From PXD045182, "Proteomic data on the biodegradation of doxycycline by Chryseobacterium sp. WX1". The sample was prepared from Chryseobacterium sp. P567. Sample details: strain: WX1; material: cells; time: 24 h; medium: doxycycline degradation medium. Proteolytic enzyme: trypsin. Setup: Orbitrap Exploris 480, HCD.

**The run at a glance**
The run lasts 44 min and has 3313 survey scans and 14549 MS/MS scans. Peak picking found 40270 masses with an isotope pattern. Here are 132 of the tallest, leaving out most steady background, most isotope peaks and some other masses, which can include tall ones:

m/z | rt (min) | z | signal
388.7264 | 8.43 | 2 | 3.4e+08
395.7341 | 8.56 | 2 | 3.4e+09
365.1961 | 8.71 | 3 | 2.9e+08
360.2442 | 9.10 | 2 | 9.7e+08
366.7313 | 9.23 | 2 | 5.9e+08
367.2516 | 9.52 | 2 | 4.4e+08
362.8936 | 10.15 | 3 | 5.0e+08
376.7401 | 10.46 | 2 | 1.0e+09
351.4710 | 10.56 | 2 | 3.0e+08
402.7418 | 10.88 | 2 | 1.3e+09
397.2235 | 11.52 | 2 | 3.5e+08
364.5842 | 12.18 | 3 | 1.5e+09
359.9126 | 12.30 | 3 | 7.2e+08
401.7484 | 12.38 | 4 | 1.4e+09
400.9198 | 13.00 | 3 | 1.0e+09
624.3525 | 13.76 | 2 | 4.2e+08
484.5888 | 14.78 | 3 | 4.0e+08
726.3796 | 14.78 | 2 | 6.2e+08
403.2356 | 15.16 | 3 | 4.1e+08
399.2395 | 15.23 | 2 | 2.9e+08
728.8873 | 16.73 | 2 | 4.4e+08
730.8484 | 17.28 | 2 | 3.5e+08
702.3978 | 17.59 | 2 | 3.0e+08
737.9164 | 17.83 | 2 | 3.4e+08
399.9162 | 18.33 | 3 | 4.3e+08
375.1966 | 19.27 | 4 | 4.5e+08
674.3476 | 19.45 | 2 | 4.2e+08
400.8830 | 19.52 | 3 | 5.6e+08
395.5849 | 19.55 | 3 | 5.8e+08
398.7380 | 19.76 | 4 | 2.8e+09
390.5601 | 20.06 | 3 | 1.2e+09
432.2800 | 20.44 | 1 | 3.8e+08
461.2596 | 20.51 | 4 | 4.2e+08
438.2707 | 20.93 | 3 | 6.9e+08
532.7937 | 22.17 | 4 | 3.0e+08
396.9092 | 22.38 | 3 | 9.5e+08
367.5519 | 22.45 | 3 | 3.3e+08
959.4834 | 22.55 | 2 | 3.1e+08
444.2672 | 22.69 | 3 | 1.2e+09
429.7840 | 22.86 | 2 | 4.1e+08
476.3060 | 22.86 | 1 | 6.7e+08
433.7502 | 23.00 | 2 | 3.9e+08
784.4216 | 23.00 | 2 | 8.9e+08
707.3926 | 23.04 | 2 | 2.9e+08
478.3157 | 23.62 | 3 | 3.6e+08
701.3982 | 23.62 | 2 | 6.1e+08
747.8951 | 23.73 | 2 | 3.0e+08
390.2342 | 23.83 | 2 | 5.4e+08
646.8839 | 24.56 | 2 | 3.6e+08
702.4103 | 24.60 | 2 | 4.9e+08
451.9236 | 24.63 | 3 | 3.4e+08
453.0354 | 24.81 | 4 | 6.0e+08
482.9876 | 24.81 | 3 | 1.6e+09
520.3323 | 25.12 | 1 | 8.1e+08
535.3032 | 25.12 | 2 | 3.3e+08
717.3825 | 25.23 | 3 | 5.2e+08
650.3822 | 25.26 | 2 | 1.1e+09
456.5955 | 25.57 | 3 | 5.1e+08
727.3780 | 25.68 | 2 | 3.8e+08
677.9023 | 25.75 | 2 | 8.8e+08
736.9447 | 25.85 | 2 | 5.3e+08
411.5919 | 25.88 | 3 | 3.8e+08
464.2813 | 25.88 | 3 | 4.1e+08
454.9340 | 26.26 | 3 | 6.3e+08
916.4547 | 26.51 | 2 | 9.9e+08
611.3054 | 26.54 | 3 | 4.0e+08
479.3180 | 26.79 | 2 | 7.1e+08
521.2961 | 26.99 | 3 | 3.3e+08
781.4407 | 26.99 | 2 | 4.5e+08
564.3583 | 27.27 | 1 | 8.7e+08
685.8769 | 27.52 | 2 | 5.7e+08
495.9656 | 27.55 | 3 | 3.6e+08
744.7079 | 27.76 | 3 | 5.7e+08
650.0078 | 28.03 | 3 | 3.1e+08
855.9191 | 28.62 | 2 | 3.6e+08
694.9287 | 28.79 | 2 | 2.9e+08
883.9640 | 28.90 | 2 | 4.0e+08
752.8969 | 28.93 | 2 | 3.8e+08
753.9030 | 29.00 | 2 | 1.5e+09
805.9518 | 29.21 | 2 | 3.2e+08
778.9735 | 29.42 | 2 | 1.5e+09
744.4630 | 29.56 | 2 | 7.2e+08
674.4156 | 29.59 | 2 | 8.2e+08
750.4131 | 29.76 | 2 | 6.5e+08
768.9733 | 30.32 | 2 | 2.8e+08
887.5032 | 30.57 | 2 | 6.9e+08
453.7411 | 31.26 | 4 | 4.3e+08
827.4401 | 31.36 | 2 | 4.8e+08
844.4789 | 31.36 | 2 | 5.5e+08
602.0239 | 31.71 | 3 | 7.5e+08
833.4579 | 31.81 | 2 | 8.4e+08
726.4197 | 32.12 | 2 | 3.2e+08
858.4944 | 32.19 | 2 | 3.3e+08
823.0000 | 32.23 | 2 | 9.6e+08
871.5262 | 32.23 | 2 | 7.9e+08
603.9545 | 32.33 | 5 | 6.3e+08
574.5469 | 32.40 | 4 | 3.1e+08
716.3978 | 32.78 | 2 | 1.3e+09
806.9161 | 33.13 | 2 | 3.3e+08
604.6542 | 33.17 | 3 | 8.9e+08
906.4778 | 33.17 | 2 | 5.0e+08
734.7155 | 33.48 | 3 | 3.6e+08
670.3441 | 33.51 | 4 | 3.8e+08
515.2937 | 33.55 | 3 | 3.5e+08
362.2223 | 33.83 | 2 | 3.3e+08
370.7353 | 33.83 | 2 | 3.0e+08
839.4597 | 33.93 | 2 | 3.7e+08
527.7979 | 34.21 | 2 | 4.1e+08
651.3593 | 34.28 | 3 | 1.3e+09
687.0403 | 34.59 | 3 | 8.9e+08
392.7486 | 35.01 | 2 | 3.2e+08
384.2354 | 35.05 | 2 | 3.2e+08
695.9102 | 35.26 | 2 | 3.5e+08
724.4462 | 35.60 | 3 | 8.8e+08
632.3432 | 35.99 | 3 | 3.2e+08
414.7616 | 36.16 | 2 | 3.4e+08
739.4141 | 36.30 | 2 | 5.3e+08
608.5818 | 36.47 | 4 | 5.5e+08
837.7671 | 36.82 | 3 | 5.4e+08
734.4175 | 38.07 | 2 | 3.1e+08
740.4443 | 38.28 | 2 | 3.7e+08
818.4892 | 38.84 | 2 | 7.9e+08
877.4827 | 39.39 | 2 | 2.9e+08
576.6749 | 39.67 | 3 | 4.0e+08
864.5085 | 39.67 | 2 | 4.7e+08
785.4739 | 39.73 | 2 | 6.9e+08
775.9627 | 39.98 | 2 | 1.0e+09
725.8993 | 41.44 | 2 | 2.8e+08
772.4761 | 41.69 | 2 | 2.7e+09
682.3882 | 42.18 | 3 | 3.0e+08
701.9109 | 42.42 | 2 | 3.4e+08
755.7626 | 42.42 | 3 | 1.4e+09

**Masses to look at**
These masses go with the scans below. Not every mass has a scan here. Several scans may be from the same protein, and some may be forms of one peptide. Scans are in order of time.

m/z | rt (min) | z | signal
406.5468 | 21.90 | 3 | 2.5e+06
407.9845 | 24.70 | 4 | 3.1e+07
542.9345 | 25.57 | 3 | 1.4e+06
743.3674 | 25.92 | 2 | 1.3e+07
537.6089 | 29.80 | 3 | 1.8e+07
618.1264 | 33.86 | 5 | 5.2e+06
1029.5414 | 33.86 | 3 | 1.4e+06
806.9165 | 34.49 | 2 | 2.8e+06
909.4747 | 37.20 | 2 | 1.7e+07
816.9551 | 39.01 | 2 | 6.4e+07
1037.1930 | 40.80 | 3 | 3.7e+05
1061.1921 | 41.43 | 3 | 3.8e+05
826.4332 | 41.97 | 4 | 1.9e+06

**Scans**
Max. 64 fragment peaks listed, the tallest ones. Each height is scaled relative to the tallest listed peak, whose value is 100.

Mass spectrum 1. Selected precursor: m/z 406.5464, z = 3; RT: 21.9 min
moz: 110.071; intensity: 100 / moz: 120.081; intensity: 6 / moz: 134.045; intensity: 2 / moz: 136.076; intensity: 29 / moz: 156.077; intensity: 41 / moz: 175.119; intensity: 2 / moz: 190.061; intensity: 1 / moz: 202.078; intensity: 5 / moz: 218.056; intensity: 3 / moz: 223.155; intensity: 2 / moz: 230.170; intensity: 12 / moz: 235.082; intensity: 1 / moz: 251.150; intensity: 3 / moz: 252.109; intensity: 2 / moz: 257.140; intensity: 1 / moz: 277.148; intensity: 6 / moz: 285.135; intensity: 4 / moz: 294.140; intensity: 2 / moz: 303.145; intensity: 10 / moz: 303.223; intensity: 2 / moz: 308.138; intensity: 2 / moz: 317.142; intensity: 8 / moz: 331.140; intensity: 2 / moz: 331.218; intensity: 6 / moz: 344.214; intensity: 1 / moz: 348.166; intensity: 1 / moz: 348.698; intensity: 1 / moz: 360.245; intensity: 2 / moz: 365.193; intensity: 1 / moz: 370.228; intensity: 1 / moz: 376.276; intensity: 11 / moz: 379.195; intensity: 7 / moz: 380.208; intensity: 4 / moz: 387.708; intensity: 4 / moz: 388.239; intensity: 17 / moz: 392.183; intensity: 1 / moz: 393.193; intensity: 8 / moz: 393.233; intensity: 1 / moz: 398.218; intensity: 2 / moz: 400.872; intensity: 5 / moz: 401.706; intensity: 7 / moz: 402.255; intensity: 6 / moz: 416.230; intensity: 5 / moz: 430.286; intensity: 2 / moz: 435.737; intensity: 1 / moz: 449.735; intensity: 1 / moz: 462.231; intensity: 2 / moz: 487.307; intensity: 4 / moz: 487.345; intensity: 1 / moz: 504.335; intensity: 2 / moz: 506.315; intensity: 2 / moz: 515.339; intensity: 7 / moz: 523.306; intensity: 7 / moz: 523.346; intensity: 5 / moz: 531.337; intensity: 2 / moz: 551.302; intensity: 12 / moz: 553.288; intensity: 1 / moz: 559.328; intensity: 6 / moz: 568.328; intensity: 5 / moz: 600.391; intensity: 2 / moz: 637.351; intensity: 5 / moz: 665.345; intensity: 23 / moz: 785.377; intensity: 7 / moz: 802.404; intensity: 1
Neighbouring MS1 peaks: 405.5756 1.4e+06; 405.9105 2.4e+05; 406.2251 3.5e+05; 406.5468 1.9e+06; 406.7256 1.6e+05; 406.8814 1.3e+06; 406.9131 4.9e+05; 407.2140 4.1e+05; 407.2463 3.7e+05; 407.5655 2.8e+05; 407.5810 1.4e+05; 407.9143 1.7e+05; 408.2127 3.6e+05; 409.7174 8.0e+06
Assignments: 156.08 is y1 +H | 303.15 is y2 +F | 416.23 is y3 +L | 553.29 is y4 +H | 277.15 is y4++ | 331.22 is b1 +(tmt)-T | 388.24 is b2 +G | 551.30 is b3 +Y | 665.35 is b4 +N | 802.40 is b5 +H | 401.71 is b5++ | 285.14 is y2-H2O | 398.22 is y3-H2O | 370.23 is b2-H2O | 785.38 is b5-NH3 | 393.19 is b5-NH3++ | 449.74 is b6-NH3++ | 303.22 is a1 | 360.25 is a2 | 523.31 is a3 | 637.35 is a4 | 400.87 is parent-NH3+++ | 223.16 is int HL-CO | 251.15 is int HL | 252.11 is int NH | 365.19 is int NHL | 110.07 is imm(H) | 120.08 is imm(F) | 136.08 is imm(Y) | 230.17 is intact tag
Peptide matches:
  (tmt)-TGYNHLFH [99%]
Source protein: S9 family peptidase (EU348_13910, A0A411DPE0, Chryseobacterium indologenes)

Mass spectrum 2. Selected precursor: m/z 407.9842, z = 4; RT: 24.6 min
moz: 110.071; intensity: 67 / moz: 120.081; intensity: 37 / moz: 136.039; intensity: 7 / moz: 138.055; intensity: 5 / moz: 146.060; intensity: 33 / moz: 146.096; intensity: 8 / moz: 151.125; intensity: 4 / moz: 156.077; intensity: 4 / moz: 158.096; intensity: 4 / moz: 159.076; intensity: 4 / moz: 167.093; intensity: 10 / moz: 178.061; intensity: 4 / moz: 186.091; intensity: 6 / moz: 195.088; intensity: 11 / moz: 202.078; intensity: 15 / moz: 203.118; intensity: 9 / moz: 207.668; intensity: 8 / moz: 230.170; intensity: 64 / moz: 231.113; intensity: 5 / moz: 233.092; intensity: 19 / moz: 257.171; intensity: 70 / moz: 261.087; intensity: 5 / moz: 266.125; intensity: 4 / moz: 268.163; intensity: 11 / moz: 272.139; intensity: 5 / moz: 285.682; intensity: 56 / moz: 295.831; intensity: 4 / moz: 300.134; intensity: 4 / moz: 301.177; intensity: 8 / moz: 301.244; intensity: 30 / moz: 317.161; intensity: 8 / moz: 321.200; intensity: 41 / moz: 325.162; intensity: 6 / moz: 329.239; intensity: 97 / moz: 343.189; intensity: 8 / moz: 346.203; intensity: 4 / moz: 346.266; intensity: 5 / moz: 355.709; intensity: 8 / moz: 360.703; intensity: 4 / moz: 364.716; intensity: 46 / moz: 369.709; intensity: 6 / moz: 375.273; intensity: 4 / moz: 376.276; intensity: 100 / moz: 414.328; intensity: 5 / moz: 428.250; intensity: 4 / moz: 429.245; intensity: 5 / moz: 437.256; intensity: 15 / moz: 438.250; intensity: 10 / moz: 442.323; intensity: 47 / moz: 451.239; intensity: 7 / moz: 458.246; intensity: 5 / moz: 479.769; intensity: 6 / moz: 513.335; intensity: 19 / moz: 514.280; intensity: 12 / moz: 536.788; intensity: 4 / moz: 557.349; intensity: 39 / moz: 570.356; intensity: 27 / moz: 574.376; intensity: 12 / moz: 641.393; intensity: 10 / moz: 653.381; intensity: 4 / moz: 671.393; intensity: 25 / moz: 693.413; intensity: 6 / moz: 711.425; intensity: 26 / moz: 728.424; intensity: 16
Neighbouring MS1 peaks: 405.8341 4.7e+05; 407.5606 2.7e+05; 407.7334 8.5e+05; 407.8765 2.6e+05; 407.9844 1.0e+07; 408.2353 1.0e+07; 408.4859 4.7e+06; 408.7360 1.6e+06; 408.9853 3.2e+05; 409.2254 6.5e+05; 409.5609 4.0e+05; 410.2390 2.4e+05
Assignments: 376.28 is y1 +K(tmt) | 513.34 is y2 +H | 257.17 is y2++ | 570.36 is y3 +G | 285.68 is y3++ | 641.39 is y4 +A | 321.20 is y4++ | 728.42 is y5 +S | 364.72 is y5++ | 438.25 is y6++ +F | 479.77 is y7++ +T(-h2o) | 536.79 is y8++ +N | 329.24 is b1 +(tmt)-V | 442.32 is b2 +I | 557.35 is b3 +D | 671.39 is b4 +N | 355.71 is y5-H2O++ | 429.25 is y6-H2O++ | 653.38 is b4-H2O | 301.24 is a1 | 414.33 is a2 | 159.08 is int SA | 167.09 is int GH-CO | 195.09 is int GH | 203.12 is int T(-h2o)F-CO | 231.11 is int T(-h2o)F | 266.13 is int AGH | 110.07 is imm(H) | 120.08 is imm(F) | 230.17 is intact tag
Peptide matches:
  (tmt)-VIDNT(-h2o)FSAGHK(tmt) [85%]
  something else [15%]
Source protein: Elongation factor P (efp, A0A1Z3W3X7, Chryseobacterium indologenes)

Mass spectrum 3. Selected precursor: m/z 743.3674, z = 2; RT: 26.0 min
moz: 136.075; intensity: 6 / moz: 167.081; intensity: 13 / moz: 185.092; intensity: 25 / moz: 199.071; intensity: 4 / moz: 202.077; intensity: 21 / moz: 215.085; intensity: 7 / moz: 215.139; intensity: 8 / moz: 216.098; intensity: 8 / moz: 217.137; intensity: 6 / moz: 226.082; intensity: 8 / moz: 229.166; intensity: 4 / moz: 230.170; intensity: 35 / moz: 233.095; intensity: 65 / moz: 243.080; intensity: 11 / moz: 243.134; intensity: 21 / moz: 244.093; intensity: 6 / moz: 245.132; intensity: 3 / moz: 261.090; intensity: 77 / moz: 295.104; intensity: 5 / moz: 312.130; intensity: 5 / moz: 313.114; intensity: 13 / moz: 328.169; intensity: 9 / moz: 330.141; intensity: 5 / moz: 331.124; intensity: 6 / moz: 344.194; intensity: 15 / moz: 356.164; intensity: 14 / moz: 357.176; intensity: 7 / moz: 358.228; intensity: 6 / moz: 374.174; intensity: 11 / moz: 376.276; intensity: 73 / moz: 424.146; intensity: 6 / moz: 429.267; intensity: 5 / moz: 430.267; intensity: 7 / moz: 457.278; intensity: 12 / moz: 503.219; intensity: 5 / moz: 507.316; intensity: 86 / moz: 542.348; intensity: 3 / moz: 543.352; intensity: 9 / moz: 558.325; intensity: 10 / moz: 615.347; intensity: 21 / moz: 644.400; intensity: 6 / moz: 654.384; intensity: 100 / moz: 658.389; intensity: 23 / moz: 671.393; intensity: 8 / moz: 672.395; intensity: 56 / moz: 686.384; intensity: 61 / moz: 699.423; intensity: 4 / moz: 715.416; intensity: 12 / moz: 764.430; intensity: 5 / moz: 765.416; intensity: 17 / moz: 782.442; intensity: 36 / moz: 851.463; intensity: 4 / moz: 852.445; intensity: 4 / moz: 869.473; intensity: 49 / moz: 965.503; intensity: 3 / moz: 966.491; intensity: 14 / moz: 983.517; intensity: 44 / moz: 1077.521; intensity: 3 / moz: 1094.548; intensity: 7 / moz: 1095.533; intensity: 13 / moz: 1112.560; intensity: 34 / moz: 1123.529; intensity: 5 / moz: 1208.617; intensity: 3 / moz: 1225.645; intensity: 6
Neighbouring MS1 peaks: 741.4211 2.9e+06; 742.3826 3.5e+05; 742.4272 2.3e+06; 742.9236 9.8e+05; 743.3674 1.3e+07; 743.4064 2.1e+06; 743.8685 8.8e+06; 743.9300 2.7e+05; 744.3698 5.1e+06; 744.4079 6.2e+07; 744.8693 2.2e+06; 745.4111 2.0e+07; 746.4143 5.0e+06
Assignments: 376.28 is y1 +K(tmt) | 507.32 is y2 +M | 654.38 is y3 +F | 782.44 is y4 +Q | 869.47 is y5 +S | 983.52 is y6 +N | 1112.56 is y7 +E | 1225.65 is y8 +I | 261.09 is b2 +EM | 374.17 is b3 +I | 503.22 is b4 +E | 764.43 is y4-H2O | 765.42 is y4-NH3 | 851.46 is y5-H2O | 852.45 is y5-NH3 | 965.50 is y6-H2O | 966.49 is y6-NH3 | 1094.55 is y7-H2O | 1095.53 is y7-NH3 | 1208.62 is y8-NH3 | 243.08 is b2-H2O | 356.16 is b3-H2O | 233.10 is a2 | 215.14 is int IE-CO | 216.10 is int SQ | 217.14 is int MI-CO | 226.08 is int EN-H2O | 243.13 is int IE | 244.09 is int EN | 245.13 is int MI | 312.13 is int NSQ-H2O | 313.11 is int ENS-H2O | 330.14 is int NSQ | 331.12 is int ENS | 357.18 is int IEN | 230.17 is intact tag
Peptide matches:
  EMIENSQFMK(tmt) [99%]
Source protein: Elongation factor P (efp, A0A1Z3W3X7, Chryseobacterium indologenes)

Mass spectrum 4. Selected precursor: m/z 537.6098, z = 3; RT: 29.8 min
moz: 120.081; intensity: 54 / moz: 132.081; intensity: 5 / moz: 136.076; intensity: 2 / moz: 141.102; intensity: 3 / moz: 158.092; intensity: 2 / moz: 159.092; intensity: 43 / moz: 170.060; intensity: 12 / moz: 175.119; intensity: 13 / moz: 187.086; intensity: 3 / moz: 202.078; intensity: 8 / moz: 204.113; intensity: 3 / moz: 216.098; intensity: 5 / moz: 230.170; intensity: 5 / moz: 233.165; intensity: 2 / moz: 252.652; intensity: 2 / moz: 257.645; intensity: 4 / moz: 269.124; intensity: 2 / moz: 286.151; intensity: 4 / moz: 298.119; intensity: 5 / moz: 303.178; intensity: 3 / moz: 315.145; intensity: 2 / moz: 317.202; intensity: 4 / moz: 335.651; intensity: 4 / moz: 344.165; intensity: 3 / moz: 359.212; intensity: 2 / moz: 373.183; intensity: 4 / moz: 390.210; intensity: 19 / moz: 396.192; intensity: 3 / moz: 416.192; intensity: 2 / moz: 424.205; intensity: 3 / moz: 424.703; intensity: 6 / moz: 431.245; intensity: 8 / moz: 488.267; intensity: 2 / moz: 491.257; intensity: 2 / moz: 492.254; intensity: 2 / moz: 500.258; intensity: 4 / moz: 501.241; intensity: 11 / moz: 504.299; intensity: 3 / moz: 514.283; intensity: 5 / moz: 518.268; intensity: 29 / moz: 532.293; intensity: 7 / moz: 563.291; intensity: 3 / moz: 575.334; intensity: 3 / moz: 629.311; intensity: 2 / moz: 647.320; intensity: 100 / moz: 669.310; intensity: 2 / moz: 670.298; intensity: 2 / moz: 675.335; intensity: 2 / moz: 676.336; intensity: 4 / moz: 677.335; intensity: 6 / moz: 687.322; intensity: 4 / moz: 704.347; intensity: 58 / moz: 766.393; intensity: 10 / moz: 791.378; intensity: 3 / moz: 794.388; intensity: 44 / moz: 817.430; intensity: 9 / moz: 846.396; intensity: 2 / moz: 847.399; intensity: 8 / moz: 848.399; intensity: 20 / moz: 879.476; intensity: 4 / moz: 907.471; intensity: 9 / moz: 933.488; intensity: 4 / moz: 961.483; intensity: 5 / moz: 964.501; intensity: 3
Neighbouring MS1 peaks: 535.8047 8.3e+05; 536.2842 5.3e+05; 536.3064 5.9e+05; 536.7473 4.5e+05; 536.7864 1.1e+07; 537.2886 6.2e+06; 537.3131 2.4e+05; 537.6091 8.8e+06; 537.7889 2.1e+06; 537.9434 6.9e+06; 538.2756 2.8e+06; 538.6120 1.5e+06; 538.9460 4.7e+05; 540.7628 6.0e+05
Assignments: 175.12 is y1 +R | 303.18 is y2 +Q | 390.21 is y3 +S | 518.27 is y4 +Q | 704.35 is y5 +W | 817.43 is y6 +I | 964.50 is y7 +F | 317.20 is b1 +(tmt)-S | 431.25 is b2 +N | 532.29 is b3 +T | 647.32 is b4 +D | 794.39 is b5 +F | 907.47 is b6 +I | 158.09 is y1-NH3 | 286.15 is y2-NH3 | 373.18 is y3-NH3 | 500.26 is y4-H2O | 501.24 is y4-NH3 | 687.32 is y5-NH3 | 344.17 is y5-NH3++ | 514.28 is b3-H2O | 629.31 is b4-H2O | 504.30 is a3 | 766.39 is a5 | 879.48 is a6 | 216.10 is int NT | 315.15 is int WQ | 120.08 is imm(F) | 159.09 is imm(W) | 230.17 is intact tag
Peptide matches:
  (tmt)-SNTDFIWQSQR [99%]
Source protein: S9 family peptidase (EU348_13910, A0A411DPE0, Chryseobacterium indologenes)

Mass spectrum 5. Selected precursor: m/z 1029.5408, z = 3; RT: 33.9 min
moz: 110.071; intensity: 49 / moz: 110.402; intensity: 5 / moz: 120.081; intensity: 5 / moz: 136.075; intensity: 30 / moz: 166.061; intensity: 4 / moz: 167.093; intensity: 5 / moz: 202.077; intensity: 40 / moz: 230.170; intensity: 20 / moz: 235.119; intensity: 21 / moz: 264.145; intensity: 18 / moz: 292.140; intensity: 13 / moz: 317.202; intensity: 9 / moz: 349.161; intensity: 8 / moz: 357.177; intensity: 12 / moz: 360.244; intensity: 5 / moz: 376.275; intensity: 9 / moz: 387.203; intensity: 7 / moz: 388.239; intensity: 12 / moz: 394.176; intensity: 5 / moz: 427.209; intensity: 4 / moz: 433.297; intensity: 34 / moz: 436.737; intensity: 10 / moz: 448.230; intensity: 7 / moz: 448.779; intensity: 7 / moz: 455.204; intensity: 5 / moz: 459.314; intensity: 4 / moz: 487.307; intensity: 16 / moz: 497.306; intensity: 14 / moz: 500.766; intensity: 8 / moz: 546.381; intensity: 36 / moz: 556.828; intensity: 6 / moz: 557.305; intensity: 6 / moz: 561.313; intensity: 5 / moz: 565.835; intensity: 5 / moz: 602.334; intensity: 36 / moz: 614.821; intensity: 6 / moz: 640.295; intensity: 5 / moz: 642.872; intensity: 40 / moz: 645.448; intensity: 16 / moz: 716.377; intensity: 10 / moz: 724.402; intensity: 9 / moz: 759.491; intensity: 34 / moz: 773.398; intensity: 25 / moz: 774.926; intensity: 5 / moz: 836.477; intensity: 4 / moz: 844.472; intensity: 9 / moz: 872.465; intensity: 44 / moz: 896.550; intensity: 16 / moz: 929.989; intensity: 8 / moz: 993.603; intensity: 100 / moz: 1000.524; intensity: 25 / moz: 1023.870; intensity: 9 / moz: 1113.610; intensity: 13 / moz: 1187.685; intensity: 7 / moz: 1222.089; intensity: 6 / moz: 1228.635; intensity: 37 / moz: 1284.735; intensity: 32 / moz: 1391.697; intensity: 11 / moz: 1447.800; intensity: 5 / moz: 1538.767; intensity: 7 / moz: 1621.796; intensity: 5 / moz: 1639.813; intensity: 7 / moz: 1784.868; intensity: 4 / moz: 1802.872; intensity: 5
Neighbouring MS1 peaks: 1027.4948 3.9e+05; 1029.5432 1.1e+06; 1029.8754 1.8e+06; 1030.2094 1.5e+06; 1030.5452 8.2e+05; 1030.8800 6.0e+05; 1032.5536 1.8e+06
Assignments: 376.28 is y1 +K(tmt) | 433.30 is y2 +G | 546.38 is y3 +I | 645.45 is y4 +V | 759.49 is y5 +N | 896.55 is y6 +H | 448.78 is y6++ | 993.60 is y7 +P | 497.31 is y7++ | 565.84 is y8++ +H | 1187.69 is y9 +G | 1284.74 is y10 +P | 642.87 is y10++ | 1447.80 is y11 +Y | 724.40 is y11++ | 774.93 is y12++ +T | 929.99 is y14++ +YF | 317.20 is b1 +(tmt)-S | 388.24 is b2 +A | 487.31 is b3 +V | 602.33 is b4 +D | 716.38 is b5 +N | 773.40 is b6 +G | 872.47 is b7 +V | 1000.52 is b8 +Q | 1113.61 is b9 +L | 1228.64 is b10 +D | 1391.70 is b11 +Y | 1538.77 is b12 +F | 1639.81 is b13 +T | 1802.87 is b14 +Y | 1621.80 is b13-H2O | 1784.87 is b14-H2O | 360.24 is a2 | 459.31 is a3 | 844.47 is a7 | 1023.87 is parent-NH3+++ | 235.12 is int HP | 292.14 is int PGH | 349.16 is int PHN | 357.18 is int QLD | 448.23 is int PHNV | 455.20 is int YPGH | 561.31 is int PHNVI | 640.30 is int PGHPHN | 110.07 is imm(H) | 120.08 is imm(F) | 136.08 is imm(Y) | 230.17 is intact tag
Peptide matches:
  (tmt)-SAVDNGVQLDYFTYPGHPHNVIGK(tmt) [99%]
Source protein: S9 family peptidase (EU348_13910, A0A411DPE0, Chryseobacterium indologenes)

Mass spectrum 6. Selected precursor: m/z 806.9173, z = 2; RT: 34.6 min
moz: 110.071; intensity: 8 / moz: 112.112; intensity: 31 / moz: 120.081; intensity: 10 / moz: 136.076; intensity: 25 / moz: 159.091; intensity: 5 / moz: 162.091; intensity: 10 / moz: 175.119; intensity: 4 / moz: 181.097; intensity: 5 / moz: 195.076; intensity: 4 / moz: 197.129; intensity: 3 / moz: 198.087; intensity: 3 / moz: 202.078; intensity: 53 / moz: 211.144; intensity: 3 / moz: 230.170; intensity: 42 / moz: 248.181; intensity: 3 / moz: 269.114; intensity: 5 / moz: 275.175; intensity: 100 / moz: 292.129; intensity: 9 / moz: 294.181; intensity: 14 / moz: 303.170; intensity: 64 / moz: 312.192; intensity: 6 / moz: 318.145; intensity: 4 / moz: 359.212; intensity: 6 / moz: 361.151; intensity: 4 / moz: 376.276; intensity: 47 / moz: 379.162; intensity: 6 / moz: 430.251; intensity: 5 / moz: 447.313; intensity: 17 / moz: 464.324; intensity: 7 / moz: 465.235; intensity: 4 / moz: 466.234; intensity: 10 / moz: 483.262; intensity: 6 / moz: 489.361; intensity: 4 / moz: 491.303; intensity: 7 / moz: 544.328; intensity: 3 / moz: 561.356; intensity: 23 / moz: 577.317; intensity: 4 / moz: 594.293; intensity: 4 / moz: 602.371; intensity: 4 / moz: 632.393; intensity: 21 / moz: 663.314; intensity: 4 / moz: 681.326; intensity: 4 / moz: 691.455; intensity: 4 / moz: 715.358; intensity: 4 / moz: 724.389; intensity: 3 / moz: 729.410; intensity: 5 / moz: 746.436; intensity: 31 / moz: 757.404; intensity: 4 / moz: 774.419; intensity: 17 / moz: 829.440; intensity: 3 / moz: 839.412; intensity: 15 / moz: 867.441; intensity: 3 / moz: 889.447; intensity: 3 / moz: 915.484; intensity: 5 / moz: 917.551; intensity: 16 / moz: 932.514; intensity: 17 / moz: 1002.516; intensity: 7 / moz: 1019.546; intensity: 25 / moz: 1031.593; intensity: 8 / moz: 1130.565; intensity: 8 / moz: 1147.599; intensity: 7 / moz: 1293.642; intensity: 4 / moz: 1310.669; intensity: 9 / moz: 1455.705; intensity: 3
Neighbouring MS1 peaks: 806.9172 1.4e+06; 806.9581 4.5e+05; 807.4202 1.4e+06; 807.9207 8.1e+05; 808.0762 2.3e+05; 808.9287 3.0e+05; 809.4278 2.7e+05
Assignments: 376.28 is y1 +K(tmt) | 491.30 is y2 +D | 774.42 is y5 +PAD | 889.45 is y6 +D | 359.21 is b1 +(tmt)-E | 430.25 is b2 +A | 577.32 is b3 +F | 724.39 is b4 +F | 839.41 is b5 +D | 120.08 is imm(F) | 230.17 is intact tag
Peptide matches:
  (tmt)-EAFFDPADDK(tmt) [90%]
Source protein: 1,2-phenylacetyl-CoA epoxidase subunit B (EU348_20030, A0A411DSN4, Chryseobacterium indologenes)

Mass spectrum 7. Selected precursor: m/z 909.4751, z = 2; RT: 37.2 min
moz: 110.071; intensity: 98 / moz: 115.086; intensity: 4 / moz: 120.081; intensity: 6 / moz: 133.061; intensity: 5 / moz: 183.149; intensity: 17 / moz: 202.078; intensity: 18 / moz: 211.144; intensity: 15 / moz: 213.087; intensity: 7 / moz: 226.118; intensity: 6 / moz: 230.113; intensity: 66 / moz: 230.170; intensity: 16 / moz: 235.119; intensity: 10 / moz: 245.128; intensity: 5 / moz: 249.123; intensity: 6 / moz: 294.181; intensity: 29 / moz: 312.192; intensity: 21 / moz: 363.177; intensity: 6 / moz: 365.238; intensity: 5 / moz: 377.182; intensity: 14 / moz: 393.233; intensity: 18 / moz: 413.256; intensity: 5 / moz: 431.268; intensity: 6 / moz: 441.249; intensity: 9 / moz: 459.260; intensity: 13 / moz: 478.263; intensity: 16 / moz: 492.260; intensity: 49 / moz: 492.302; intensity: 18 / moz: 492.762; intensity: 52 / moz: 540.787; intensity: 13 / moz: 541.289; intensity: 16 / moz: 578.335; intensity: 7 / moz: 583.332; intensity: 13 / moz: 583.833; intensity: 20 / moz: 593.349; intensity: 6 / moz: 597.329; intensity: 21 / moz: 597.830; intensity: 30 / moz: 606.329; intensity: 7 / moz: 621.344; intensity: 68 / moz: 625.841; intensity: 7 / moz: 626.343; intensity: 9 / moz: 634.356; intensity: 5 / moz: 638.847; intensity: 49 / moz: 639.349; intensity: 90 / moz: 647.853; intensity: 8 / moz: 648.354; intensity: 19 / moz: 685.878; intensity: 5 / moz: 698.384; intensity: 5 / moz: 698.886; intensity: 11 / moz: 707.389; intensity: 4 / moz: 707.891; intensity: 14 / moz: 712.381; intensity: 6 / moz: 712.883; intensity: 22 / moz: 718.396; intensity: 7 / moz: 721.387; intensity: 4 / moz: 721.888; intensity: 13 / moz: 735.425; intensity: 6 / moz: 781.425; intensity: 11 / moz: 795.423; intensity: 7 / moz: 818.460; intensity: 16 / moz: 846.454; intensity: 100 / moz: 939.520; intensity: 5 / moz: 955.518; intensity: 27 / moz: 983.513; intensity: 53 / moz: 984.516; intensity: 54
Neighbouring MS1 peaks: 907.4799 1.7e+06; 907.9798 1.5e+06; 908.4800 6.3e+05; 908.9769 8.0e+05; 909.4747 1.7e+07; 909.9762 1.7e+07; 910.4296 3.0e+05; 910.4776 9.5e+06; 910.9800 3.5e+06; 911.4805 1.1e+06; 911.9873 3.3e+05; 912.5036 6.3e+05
Assignments: 133.06 is y1 +N | 230.11 is y2 +P | 377.18 is y3 +F | 393.23 is b1 +(tmt)-Y | 492.30 is b2 +V | 621.34 is b3 +E | 718.40 is b4 +P | 846.45 is b5 +Q | 983.51 is b6 +H | 492.26 is b6++ | 540.79 is b7++ +P | 597.33 is b8++ +L | 647.85 is b9++ +T | 721.39 is b10++ +F | 213.09 is y2-NH3 | 638.85 is b9-H2O++ | 712.38 is b10-H2O++ | 365.24 is a1 | 593.35 is a3 | 818.46 is a5 | 955.52 is a6 | 183.15 is int PL-CO | 211.14 is int PL | 226.12 is int PQ | 235.12 is int HP | 245.13 is int FP | 249.12 is int TF | 294.18 is int PLT-H2O | 312.19 is int PLT | 363.18 is int PQH | 459.26 is int PLTF | 606.33 is int PLTFF | 110.07 is imm(H) | 120.08 is imm(F) | 230.17 is intact tag | 492.76 is b6++ isotope | 541.29 is b7++ isotope | 597.83 is b8++ isotope | 984.52 is b6 isotope
Peptide matches:
  (tmt)-YVEPQHPLTFFPN [99%]
Source protein: S9 family peptidase (EU348_13910, A0A411DPE0, Chryseobacterium indologenes)

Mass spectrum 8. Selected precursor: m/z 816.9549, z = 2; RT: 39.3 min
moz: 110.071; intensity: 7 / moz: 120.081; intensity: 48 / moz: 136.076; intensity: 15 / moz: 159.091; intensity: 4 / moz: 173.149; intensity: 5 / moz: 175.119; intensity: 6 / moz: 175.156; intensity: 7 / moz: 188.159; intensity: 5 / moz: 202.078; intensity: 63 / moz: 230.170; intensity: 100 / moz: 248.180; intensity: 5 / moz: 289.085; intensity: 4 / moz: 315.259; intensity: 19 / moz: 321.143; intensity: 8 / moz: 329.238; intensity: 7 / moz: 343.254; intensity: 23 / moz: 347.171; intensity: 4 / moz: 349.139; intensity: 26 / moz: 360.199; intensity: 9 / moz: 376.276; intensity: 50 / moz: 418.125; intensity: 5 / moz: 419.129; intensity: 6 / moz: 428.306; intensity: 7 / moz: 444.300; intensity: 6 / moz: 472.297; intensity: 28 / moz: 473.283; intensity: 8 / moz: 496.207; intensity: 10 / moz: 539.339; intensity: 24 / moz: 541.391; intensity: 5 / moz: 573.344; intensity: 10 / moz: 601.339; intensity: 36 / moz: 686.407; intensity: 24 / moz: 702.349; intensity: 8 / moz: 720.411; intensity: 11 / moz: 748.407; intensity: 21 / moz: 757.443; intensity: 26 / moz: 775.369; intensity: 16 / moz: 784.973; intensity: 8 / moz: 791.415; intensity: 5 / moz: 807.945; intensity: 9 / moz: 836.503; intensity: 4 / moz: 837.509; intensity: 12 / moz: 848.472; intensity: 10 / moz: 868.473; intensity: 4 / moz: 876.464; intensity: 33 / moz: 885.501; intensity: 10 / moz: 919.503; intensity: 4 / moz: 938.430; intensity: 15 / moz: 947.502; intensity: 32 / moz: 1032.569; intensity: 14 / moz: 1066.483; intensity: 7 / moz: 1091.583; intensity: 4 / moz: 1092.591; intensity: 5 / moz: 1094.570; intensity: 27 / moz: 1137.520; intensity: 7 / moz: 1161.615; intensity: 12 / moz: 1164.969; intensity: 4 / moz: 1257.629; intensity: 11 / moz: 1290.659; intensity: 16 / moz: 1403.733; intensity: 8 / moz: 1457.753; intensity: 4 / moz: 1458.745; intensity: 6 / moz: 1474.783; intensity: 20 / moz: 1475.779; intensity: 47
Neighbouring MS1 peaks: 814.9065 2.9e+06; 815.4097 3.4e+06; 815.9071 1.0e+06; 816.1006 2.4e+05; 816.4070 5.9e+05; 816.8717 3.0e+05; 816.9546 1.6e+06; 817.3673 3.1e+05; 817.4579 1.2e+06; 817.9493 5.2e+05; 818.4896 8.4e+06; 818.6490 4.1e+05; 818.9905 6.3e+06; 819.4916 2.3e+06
Assignments: 376.28 is y1 +K(tmt) | 539.34 is y2 +Y | 686.41 is y3 +F | 757.44 is y4 +A | 885.50 is y5 +Q | 1032.57 is y6 +F | 1161.62 is y7 +E | 1290.66 is y8 +E | 343.25 is b1 +(tmt)-L | 472.30 is b2 +E | 601.34 is b3 +E | 748.41 is b4 +F | 876.46 is b5 +Q | 947.50 is b6 +A | 1094.57 is b7 +F | 1257.63 is b8 +Y | 868.47 is y5-NH3 | 315.26 is a1 | 444.30 is a2 | 573.34 is a3 | 720.41 is a4 | 848.47 is a5 | 919.50 is a6 | 807.95 is parent-H2O++ | 347.17 is int FQA | 120.08 is imm(F) | 136.08 is imm(Y) | 230.17 is intact tag
Peptide matches:
  (tmt)-LEEFQAFYK(tmt) [99%]
Source protein: Insulinase family protein (EU348_15445, A0A411DQ58, Chryseobacterium indologenes)

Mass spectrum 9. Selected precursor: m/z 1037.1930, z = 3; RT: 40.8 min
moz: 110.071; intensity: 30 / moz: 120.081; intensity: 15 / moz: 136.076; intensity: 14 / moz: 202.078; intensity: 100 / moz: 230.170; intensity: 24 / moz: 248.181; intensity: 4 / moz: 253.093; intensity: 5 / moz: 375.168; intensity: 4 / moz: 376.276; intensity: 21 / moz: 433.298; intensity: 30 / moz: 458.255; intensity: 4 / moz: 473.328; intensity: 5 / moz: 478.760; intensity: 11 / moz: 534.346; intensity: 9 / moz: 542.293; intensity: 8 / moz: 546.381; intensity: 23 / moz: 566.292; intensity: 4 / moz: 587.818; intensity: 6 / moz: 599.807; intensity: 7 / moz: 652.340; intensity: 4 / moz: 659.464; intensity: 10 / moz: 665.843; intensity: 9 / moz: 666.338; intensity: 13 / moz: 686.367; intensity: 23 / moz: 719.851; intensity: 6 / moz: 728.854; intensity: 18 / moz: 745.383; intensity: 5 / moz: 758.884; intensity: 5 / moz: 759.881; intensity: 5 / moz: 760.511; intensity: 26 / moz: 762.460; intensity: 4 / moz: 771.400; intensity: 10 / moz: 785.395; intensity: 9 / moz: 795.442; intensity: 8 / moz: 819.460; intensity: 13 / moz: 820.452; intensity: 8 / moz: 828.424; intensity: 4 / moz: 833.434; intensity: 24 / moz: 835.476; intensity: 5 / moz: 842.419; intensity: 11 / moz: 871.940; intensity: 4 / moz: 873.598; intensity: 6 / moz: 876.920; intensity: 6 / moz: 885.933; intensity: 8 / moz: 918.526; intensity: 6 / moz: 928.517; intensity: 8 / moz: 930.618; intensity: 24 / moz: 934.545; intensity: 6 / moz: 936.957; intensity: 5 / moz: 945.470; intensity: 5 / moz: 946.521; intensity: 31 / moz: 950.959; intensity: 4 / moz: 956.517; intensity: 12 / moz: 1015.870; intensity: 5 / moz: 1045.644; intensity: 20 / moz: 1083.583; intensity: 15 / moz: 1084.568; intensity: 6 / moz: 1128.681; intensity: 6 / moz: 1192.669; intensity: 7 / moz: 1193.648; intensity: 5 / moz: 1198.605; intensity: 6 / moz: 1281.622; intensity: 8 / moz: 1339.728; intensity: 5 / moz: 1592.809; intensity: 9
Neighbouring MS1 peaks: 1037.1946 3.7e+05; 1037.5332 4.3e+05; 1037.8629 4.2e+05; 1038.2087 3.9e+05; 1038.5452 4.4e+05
Assignments: 376.28 is y1 +K(tmt) | 534.35 is y3 +SA | 762.46 is y5 +LN(deam) | 1281.62 is y10 | 1592.81 is y13 +PTI | 819.46 is b5 | 956.52 is b6 +H | 478.76 is b6++ | 665.84 is b9++ +PYN | 758.88 is b10++ +W | 928.52 is a6 | 375.17 is int PYN | 110.07 is imm(H) | 120.08 is imm(F) | 136.08 is imm(Y) | 230.17 is intact tag | 666.34 is b9++ isotope
Peptide matches:
  (tmt)-NLFTNHPYNWPTIGSMEDLN(deam)SAK(tmt) isolated at M+1 [70%]
  something else [30%]
Source protein: Insulinase family protein (EU348_15445, A0A411DQ58, Chryseobacterium indologenes), if the peptide is right

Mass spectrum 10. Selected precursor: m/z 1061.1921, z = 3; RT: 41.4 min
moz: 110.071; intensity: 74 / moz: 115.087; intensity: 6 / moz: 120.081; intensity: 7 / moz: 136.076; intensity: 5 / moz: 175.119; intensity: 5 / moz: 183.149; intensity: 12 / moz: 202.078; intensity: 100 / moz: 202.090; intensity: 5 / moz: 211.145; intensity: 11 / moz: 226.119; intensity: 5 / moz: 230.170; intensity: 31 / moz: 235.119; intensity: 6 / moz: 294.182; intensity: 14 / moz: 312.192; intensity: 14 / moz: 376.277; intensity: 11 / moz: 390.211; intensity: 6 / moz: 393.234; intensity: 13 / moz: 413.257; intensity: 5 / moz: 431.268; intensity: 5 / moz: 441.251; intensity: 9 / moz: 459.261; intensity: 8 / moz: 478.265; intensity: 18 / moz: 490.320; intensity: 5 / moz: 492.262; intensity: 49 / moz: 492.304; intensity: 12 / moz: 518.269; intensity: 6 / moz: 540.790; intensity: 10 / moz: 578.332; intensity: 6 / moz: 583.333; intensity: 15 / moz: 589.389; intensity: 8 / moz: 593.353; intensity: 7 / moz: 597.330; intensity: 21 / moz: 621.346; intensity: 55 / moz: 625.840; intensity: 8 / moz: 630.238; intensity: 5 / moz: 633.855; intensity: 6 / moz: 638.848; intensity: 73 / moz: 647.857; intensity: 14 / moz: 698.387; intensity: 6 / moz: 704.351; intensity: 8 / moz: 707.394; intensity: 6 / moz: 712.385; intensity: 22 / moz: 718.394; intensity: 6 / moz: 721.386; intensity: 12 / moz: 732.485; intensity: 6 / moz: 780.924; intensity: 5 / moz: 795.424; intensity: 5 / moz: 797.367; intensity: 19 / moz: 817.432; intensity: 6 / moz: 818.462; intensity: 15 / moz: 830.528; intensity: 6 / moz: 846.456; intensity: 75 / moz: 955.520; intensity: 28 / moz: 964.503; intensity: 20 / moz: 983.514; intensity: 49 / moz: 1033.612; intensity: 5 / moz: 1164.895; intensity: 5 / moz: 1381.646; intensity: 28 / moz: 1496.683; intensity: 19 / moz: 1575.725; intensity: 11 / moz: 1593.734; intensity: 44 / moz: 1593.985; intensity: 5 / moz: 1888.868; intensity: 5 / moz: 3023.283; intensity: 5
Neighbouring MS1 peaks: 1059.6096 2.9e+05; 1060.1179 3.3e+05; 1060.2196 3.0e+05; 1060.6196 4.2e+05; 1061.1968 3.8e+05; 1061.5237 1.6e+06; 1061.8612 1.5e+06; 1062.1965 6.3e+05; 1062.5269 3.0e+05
Relative to scan 7, the neutral mass is about 1363.62 Da heavier. Recurring here: scan 7's b4, b5, b6, b6++, b7++, b8++, b9++ and b10++. Moved by the same mass: scan 7's y1 to 1496.68 (y12 here), y2 to 1593.73 (y13 here).
Assignments: 175.12 is y1 +R | 390.21 is y3 +SQ | 518.27 is y4 +Q | 704.35 is y5 +W | 817.43 is y6 +I | 964.50 is y7 +F | 1381.65 is y11 | 1496.68 is y12 +N(deam) | 1593.73 is y13 +P | 797.37 is y13++ | 393.23 is b1 +(tmt)-Y | 492.30 is b2 +V | 621.35 is b3 +E | 718.39 is b4 +P | 846.46 is b5 +Q | 983.51 is b6 +H | 492.26 is b6++ | 540.79 is b7++ +P | 597.33 is b8++ +L | 647.86 is b9++ +T | 721.39 is b10++ +F | 1575.73 is y13-H2O | 638.85 is b9-H2O++ | 712.39 is b10-H2O++ | 593.35 is a3 | 818.46 is a5 | 955.52 is a6 | 183.15 is int PL-CO | 211.15 is int PL | 226.12 is int PQ | 235.12 is int HP | 294.18 is int PLT-H2O | 312.19 is int PLT | 459.26 is int PLTF | 630.24 is int PN(deam)SNTD | 110.07 is imm(H) | 120.08 is imm(F) | 136.08 is imm(Y) | 230.17 is intact tag
Peptide matches:
  (tmt)-YVEPQHPLTFFPN(deam)SNTDFIWQSQR [90%]
Source protein: S9 family peptidase (EU348_13910, A0A411DPE0, Chryseobacterium indologenes)

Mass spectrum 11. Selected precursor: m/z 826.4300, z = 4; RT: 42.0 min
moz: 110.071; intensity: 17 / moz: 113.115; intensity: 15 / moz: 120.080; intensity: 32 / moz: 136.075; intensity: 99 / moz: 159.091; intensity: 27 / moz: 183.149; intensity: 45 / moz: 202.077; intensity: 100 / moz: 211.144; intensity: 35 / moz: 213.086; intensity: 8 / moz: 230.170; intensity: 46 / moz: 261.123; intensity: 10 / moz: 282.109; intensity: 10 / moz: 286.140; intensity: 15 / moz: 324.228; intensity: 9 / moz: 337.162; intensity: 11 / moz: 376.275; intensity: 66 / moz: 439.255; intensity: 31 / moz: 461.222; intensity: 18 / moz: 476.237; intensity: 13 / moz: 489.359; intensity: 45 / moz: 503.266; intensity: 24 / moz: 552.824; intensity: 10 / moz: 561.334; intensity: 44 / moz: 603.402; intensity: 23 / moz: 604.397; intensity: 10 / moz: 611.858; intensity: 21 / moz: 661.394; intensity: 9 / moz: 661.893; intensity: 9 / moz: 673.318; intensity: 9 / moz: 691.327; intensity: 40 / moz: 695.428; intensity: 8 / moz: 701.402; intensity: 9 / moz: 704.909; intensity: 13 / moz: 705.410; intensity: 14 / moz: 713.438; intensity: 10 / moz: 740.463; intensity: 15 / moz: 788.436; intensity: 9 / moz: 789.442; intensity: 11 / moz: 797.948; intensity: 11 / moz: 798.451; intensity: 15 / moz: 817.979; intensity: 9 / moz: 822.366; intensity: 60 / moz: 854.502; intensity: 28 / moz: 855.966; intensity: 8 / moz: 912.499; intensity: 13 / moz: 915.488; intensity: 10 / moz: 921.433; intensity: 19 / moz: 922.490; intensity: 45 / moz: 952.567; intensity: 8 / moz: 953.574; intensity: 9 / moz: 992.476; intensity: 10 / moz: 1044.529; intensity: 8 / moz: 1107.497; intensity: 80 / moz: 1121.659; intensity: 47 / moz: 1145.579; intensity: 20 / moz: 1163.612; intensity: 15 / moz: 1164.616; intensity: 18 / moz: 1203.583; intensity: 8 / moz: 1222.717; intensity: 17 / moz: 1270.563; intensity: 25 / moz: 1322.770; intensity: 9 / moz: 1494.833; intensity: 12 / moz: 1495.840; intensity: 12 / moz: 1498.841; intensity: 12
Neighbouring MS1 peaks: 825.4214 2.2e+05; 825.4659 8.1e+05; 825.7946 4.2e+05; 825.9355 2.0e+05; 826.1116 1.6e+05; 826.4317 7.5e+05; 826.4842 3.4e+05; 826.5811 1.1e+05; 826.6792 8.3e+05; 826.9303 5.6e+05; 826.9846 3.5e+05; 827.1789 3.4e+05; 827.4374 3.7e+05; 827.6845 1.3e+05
Assignments: 376.28 is y1 +K(tmt) | 489.36 is y2 +I | 603.40 is y3 +N | 740.46 is y4 +H | 854.50 is y5 +N | 953.57 is y6 +V | 1121.66 is y8 +PA | 561.33 is y8++ | 1222.72 is y9 +T | 611.86 is y9++ | 661.39 is y10++ +V | 704.91 is y11++ +S | 797.95 is y12++ +W | 476.24 is b2 +(tmt)-MD | 691.33 is b4 +QS | 822.37 is b5 +M | 921.43 is b6 +V | 992.48 is b7 +A | 1107.50 is b8 +D | 1270.56 is b9 +Y | 552.82 is y8-NH3++ | 789.44 is y12-NH3++ | 673.32 is b4-H2O | 183.15 is int PI-CO | 211.14 is int PI | 261.12 is int YP | 286.14 is int VAD | 324.23 is int PII | 439.26 is int PIID | 110.07 is imm(H) | 136.08 is imm(Y) | 159.09 is imm(W) | 230.17 is intact tag | 661.89 is y10++ isotope | 705.41 is y11++ isotope | 798.45 is y12++ isotope
Peptide matches:
  (tmt)-MDQSMVADYPIIDWSVTPAVNHNIK(tmt) [99%]
Source protein: S9 family peptidase (EU348_13910, A0A411DPE0, Chryseobacterium indologenes)

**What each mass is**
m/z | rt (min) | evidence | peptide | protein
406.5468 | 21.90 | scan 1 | (tmt)-TGYNHLFH | S9 family peptidase (A0A411DPE0)
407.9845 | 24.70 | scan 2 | (tmt)-VIDNT(-h2o)FSAGHK(tmt) | efp
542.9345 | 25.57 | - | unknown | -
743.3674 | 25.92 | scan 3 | EMIENSQFMK(tmt) | efp
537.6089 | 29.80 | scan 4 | (tmt)-SNTDFIWQSQR | S9 family peptidase (A0A411DPE0)
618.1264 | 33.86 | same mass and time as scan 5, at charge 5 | (tmt)-SAVDNGVQLDYFTYPGHPHNVIGK(tmt) | S9 family peptidase (A0A411DPE0)
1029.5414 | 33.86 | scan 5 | (tmt)-SAVDNGVQLDYFTYPGHPHNVIGK(tmt) | S9 family peptidase (A0A411DPE0)
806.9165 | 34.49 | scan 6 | (tmt)-EAFFDPADDK(tmt) | 1,2-phenylacetyl-CoA epoxidase subunit B (A0A411DSN4)
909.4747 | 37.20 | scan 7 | (tmt)-YVEPQHPLTFFPN | S9 family peptidase (A0A411DPE0)
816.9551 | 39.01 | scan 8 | (tmt)-LEEFQAFYK(tmt) | Insulinase family protein (A0A411DQ58)
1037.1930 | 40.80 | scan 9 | (tmt)-NLFTNHPYNWPTIGSMEDLN(deam)SAK(tmt) isolated at M+1 (uncertain) | Insulinase family protein (A0A411DQ58), if the peptide is right
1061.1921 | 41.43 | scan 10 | (tmt)-YVEPQHPLTFFPN(deam)SNTDFIWQSQR | S9 family peptidase (A0A411DPE0)
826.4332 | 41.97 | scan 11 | (tmt)-MDQSMVADYPIIDWSVTPAVNHNIK(tmt) | S9 family peptidase (A0A411DPE0)

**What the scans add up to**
- Scans 1, 4, 5, 7, 10 and 11: 6 peptides of S9 family peptidase (EU348_13910, A0A411DPE0, Chryseobacterium indologenes). These scans cover residues 204-228, 312-343 and 670-693 of its 712 residues.
- Scans 2 and 3: 2 peptides of Elongation factor P (efp, A0A1Z3W3X7, Chryseobacterium indologenes). These scans cover residues 49-59 and 96-105 of its 188 residues.